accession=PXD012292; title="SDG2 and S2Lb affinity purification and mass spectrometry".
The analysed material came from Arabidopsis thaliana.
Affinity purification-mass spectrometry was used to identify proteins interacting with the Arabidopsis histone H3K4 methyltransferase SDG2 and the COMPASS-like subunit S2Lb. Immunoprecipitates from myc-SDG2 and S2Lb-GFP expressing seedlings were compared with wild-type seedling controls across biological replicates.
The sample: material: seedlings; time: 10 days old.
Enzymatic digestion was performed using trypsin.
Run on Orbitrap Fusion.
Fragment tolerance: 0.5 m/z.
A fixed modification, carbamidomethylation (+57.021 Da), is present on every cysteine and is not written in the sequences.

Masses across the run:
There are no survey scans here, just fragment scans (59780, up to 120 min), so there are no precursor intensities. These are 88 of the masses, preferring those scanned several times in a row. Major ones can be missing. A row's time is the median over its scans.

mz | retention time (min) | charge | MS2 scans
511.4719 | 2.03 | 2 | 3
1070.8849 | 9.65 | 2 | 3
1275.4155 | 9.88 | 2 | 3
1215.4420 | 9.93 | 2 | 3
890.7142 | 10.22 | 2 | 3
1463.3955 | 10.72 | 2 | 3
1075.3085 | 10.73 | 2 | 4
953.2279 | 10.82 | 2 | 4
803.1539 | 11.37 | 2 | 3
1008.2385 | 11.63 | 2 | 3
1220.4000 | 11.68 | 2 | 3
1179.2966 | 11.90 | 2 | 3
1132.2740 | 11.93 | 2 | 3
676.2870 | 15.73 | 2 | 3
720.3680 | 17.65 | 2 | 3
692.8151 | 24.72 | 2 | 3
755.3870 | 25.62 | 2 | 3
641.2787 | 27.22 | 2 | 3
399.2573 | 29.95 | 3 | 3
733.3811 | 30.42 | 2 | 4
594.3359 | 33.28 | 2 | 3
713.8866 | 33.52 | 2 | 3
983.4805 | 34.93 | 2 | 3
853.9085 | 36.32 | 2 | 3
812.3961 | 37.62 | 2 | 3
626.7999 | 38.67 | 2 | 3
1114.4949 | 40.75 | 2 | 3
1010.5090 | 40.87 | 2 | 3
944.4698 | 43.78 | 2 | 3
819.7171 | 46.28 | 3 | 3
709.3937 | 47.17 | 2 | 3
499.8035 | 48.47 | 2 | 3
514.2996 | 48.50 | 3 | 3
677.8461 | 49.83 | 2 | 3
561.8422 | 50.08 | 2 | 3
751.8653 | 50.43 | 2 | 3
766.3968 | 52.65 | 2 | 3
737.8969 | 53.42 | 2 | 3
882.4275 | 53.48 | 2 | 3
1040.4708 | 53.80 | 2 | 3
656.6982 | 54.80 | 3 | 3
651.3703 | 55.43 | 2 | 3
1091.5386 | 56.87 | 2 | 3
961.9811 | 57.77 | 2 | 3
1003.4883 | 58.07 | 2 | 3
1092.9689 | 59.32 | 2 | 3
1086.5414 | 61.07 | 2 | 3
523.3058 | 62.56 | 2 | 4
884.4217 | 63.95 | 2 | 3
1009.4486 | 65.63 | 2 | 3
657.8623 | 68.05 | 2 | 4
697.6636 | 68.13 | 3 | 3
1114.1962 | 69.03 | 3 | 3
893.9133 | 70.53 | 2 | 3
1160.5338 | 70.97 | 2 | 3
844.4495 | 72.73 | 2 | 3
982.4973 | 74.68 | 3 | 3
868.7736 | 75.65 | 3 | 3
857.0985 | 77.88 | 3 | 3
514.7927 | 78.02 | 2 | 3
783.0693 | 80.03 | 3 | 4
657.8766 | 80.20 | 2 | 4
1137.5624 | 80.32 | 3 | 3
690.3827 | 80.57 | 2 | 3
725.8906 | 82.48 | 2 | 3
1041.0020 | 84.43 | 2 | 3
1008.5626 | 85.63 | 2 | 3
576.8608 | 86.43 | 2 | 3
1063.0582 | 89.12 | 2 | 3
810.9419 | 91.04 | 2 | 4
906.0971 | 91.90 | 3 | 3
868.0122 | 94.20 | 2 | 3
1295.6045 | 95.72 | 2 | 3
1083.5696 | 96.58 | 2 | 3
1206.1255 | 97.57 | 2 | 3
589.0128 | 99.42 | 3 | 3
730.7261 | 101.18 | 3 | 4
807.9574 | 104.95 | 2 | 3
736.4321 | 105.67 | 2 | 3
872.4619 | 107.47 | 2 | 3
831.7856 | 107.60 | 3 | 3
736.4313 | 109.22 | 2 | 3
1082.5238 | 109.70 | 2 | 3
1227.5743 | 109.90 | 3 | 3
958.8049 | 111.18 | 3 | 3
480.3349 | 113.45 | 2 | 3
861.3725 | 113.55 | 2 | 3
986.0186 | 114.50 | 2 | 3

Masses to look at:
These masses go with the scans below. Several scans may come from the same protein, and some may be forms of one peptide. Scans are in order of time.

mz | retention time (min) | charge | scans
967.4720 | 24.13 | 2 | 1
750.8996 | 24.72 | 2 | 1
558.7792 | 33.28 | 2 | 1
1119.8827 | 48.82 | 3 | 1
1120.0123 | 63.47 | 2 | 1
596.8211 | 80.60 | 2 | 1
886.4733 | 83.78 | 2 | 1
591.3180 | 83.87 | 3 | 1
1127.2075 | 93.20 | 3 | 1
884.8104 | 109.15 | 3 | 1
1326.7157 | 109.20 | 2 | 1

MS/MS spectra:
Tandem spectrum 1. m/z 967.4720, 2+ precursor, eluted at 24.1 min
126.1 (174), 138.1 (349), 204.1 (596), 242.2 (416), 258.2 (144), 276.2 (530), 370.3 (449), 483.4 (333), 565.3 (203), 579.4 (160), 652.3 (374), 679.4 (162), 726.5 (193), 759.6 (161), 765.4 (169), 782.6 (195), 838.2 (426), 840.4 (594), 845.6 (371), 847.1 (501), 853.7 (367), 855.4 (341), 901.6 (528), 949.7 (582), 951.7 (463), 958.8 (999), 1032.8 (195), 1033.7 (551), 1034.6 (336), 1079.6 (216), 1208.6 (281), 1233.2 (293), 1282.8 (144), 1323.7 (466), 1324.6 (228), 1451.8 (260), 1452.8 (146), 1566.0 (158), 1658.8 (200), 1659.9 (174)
Leading candidate: LQQLKDEQGELSSSDEK (prob. 0.99)
Assignments: 242.2 [b_2]; 258.2 [y_2-H2O]; 276.2 [y_2]; 370.3 [b_3]; 483.4 [b_4]; 565.3 [y_5]; 652.3 [y_6]; 726.5 [b_6]; 765.4 [y_7]; 847.1 [y_15^2]; 855.4 [b_7]; 951.7 [y_9]; 958.8 [p-H2O^2]; 1079.6 [y_10]; 1208.6 [y_11]; 1282.8 [b_11]; 1323.7 [y_12]; 1324.6 [y_12 13C]; 1451.8 [y_13]; 1452.8 [y_13 13C]; 1658.8 [b_15]; 1659.9 [b_15 13C]

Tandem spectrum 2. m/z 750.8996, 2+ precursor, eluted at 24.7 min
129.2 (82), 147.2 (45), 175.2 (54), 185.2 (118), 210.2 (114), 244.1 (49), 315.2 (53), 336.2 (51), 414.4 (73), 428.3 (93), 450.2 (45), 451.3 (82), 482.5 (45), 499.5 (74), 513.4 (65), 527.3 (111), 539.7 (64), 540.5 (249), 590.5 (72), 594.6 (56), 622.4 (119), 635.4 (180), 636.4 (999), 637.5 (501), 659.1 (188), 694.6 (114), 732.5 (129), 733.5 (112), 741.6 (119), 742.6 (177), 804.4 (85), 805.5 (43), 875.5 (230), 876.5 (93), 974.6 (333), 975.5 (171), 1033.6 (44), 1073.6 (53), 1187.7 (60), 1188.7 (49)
Leading candidate: IAENVVAVDGEKEK (prob. 0.99)
Assignments: 129.2 [y_1-H2O]; 147.2 [y_1]; 185.2 [b_2]; 428.3 [b_4]; 499.5 [a_5]; 527.3 [b_5]; 590.5 [y_5]; 594.6 [y_11^2]; 659.1 [y_12^2]; 694.6 [y_13^2]; 804.4 [y_7]; 805.5 [y_7 13C]; 875.5 [y_8]; 876.5 [y_8 13C]; 974.6 [y_9]; 975.5 [y_9 13C]; 1073.6 [y_10]; 1187.7 [y_11]; 1188.7 [y_11 13C]

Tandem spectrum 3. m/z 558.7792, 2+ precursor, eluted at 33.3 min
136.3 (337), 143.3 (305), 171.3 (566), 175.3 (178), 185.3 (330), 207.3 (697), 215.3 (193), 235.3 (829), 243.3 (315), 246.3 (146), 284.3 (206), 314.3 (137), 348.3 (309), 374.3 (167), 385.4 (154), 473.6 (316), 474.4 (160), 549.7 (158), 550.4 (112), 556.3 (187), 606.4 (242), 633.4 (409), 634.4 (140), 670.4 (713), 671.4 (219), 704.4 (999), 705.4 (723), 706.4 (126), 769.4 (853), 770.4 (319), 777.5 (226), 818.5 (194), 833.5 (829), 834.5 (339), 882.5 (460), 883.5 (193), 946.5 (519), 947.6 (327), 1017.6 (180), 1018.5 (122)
Leading candidate: AYIVNYM(+15.99)AR (prob. 0.99)
Assignments: 136.3 [imm. Y]; 175.3 [y_1]; 207.3 [a_2]; 235.3 [b_2]; 246.3 [y_2]; 348.3 [b_3]; 385.4 [y_6^2]; 549.7 [p-H2O^2]; 556.3 [y_4]; 670.4 [y_5]; 671.4 [y_5 13C]; 769.4 [y_6]; 770.4 [y_6 13C]; 882.5 [y_7]; 883.5 [y_7 13C]

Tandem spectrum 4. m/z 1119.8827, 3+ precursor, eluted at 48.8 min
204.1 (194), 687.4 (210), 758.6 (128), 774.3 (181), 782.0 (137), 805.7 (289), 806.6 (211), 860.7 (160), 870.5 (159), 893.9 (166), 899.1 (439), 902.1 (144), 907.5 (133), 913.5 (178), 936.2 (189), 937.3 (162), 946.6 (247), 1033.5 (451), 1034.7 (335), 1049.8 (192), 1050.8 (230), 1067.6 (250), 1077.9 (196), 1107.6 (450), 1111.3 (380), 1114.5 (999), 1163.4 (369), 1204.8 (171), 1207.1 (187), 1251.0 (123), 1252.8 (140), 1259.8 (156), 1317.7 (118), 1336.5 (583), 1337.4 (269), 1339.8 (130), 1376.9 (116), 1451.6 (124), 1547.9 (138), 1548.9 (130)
Leading candidate: KEAETKPSSETLSTEHDLDLISSANAEEVAR (prob. 0.60)
Assignments: 687.4 [b_6]; 870.5 [y_16^2]; 936.2 [b_17^2]; 946.6 [y_9]; 1033.5 [y_10]; 1163.4 [b_21^2]; 1207.1 [b_22^2]; 1259.8 [y_12]; 1336.5 [y_25^2]; 1547.9 [b_29-H2O^2]

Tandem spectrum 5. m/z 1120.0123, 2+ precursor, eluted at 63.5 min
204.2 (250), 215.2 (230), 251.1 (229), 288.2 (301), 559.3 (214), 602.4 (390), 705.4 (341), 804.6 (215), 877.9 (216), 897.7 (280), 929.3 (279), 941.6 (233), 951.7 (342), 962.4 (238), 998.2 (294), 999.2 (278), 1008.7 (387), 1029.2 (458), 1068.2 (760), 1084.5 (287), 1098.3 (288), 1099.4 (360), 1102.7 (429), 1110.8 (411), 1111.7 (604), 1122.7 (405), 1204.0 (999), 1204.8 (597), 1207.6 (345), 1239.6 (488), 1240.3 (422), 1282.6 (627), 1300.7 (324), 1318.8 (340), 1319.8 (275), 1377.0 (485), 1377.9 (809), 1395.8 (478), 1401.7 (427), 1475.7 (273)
Leading candidate: EITQSADVICCTCVGAADLR (prob. 0.90)
Assignments: 215.2 [a_2]; 288.2 [y_2]; 559.3 [b_5]; 602.4 [y_6]; 962.4 [y_9]; 1110.8 [p-H2O^2]; 1122.7 [y_10]; 1282.6 [y_11]; 1395.8 [y_12]

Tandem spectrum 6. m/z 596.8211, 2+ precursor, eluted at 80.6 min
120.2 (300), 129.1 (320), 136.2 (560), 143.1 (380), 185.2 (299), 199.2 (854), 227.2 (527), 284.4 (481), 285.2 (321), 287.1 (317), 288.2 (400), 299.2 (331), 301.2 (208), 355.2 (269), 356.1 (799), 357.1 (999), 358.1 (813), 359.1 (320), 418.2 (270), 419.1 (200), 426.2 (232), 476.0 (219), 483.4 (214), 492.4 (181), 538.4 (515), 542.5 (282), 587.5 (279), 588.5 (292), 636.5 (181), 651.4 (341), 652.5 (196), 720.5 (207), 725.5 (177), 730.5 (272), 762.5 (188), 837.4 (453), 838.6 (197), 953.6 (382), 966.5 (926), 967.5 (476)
Leading candidate: LIEWIFSER (prob. 0.95)
Assignments: 120.2 [imm. F]; 199.2 [a_2]; 227.2 [b_2]; 356.1 [b_3]; 538.4 [y_4]; 542.5 [b_4]; 651.4 [y_5]; 837.4 [y_6]; 838.6 [y_6 13C]; 966.5 [y_7]; 967.5 [y_7 13C]

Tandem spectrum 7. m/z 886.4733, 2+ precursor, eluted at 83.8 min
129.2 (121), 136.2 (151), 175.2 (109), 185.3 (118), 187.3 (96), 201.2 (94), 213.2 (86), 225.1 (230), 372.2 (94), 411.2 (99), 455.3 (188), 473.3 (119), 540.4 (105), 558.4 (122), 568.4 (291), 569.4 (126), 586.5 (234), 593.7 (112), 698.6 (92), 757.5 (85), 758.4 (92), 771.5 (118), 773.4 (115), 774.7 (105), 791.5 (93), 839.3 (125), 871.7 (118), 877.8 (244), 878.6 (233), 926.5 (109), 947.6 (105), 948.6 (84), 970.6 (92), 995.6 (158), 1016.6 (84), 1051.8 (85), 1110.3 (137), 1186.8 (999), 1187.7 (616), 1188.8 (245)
Leading candidate: HSFTIPPFESLIEVR (prob. 0.90)
Assignments: 175.2 [y_1]; 225.1 [b_2]; 372.2 [b_3]; 455.3 [b_4-H2O]; 473.3 [b_4]; 558.4 [a_5]; 568.4 [b_5-H2O]; 569.4 [b_5-H2O 13C]; 586.5 [b_5]; 774.7 [y_13^2]; 877.8 [p-H2O^2]; 1186.8 [y_10]; 1187.7 [y_10 13C]

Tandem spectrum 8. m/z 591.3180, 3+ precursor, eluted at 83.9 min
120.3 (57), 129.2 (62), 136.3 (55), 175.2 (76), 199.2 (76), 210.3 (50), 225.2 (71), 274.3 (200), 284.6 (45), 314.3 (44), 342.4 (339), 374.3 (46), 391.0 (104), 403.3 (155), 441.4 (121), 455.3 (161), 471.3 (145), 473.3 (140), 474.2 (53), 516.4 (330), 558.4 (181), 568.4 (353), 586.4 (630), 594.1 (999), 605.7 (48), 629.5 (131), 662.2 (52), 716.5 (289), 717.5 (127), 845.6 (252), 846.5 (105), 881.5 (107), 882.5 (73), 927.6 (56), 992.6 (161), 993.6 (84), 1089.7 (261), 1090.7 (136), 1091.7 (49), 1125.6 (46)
Same neutral mass as scan 7, in a different charge state and at about the same time. Recurring here: that scan's b_2, b_4, b_5 and y_1.
Leading candidate: HSFTIPPFESLIEVR (prob. 0.99)
Assignments: 120.3 [imm. F]; 175.2 [y_1]; 225.2 [b_2]; 274.3 [y_2]; 342.4 [b_6^2]; 391.0 [b_7^2]; 403.3 [y_3]; 455.3 [b_4-H2O or b_8-H2O^2]; 473.3 [b_4]; 474.2 [b_4 13C]; 516.4 [y_4]; 558.4 [a_5]; 568.4 [b_5-H2O]; 586.4 [b_5]; 594.1 [y_10^2]; 629.5 [y_5]; 716.5 [y_6]; 717.5 [y_6 13C]; 845.6 [y_7]; 846.5 [y_7 13C]; 927.6 [b_8]; 992.6 [y_8]; 993.6 [y_8 13C]; 1089.7 [y_9]; 1090.7 [y_9 13C]; 1125.6 [b_10-H2O]

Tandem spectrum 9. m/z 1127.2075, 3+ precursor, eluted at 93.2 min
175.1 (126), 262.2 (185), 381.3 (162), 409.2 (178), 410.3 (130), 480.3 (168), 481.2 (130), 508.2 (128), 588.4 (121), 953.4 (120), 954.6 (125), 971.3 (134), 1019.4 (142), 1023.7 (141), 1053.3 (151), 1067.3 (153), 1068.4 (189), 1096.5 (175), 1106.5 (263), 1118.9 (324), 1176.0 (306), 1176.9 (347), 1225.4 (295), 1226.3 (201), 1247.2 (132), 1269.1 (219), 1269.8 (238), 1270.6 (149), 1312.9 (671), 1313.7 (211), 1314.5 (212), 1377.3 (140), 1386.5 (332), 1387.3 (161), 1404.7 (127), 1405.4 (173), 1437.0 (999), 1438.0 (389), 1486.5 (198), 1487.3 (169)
Leading candidate: GFGFVTM(+15.99)SSVSEVEAAAQQFN(+0.98)GYELDGRPLR (prob. 0.75); alternatively GFGFVTM(+15.99)SSVSEVEAAAQQFNGYELDGRPLR picked at isotope +1 (prob. 0.10)
Assignments (first sequence): 175.1 [y_1]; 262.2 [b_3]; 381.3 [a_4]; 409.2 [b_4]; 1068.4 [y_19^2]; 1118.9 [y_9]; 1176.0 [y_10]; 1312.9 [y_24^2]; 1377.3 [y_25-H2O^2]; 1386.5 [y_25^2]; 1437.0 [y_26^2]; 1486.5 [y_27^2]

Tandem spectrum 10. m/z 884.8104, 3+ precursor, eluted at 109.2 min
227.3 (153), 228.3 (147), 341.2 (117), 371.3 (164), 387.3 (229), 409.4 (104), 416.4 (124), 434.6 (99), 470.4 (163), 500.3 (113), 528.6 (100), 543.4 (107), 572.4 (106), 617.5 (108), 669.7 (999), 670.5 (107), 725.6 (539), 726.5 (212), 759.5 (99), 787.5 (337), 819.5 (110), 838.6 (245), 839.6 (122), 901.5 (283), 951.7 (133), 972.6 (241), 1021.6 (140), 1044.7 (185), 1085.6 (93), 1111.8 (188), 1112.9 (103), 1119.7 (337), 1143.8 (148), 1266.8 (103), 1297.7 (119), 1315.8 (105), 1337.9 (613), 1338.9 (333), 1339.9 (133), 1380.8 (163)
Leading candidate: QVLIDESTQATEPECLIPLVLGVK (prob. 0.90)
Assignments: 341.2 [b_3]; 416.4 [y_4]; 543.4 [b_10^2]; 669.7 [y_12^2]; 725.6 [y_7]; 726.5 [y_7 13C]; 838.6 [y_8]; 839.6 [y_8 13C]; 951.7 [y_9]; 1085.6 [b_10]; 1111.8 [y_10]; 1112.9 [y_10 13C]; 1297.7 [b_12-H2O]; 1315.8 [b_12]; 1337.9 [y_12]; 1338.9 [y_12 13C]

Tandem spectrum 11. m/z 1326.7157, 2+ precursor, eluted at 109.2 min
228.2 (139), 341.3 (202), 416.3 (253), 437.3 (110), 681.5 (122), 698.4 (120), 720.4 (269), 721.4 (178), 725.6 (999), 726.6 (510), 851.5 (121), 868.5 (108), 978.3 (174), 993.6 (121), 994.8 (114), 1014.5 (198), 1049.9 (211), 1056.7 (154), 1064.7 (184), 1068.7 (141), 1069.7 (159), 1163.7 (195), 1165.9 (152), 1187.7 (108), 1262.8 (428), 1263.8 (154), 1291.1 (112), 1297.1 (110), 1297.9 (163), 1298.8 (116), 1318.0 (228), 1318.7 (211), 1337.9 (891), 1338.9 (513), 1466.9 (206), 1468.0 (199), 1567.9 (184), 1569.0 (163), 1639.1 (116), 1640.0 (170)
Same neutral mass as scan 10, at another charge and at about the same time. Recurring here: scan 10's b_3, y_4, y_7 and y_12.
Leading candidate: QVLIDESTQATEPECLIPLVLGVK (prob. 0.90)
Assignments: 228.2 [b_2]; 341.3 [b_3]; 416.3 [y_4]; 437.3 [b_4-NH3]; 681.5 [b_6-NH3]; 698.4 [b_6]; 725.6 [y_7]; 726.6 [y_7 13C]; 868.5 [b_8-H2O]; 978.3 [y_18^2]; 1014.5 [b_9]; 1068.7 [b_10-NH3]; 1262.8 [y_23^2]; 1318.0 [p-H2O^2]; 1337.9 [y_12]; 1338.9 [y_12 13C]; 1466.9 [y_13]; 1468.0 [y_13 13C]; 1567.9 [y_14]; 1569.0 [y_14 13C]; 1639.1 [y_15]

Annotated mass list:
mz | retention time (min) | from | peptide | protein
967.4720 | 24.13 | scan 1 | LQQLKDEQGELSSSDEK | UPF1
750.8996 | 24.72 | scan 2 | IAENVVAVDGEKEK | LESV
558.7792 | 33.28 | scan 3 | AYIVNYM(+15.99)AR | UPF1
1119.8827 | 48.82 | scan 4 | KEAETKPSSETLSTEHDLDLISSANAEEVAR (uncertain) | LESV, if the peptide is right
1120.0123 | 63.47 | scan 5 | EITQSADVICCTCVGAADLR | UPF1
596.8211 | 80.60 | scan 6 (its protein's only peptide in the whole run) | LIEWIFSER | CYP71B28 (rests on one peptide)
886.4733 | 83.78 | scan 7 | HSFTIPPFESLIEVR | LESV
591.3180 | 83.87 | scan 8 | HSFTIPPFESLIEVR | LESV
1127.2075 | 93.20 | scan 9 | GFGFVTM(+15.99)SSVSEVEAAAQQFN(+0.98)GYELDGRPLR (modification uncertain) | CP29B
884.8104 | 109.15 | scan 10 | QVLIDESTQATEPECLIPLVLGVK | UPF1
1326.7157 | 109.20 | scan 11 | QVLIDESTQATEPECLIPLVLGVK | UPF1

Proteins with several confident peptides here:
- Scans 1, 3, 5, 10 and 11: 4 peptides of Regulator of nonsense transcripts 1 homolog (UPF1, Q9FJR0). These scans cover residues 597-613, 625-644, 652-675 and 821-829 of its 1254 residues.
- Scans 2, 7 and 8: 2 peptides of Protein LIKE EARLY STARVATION, chloroplastic (LESV, Q5EAH9). These scans cover residues 85-98 and 254-268 of its 578 residues. Scan 4 may belong here too.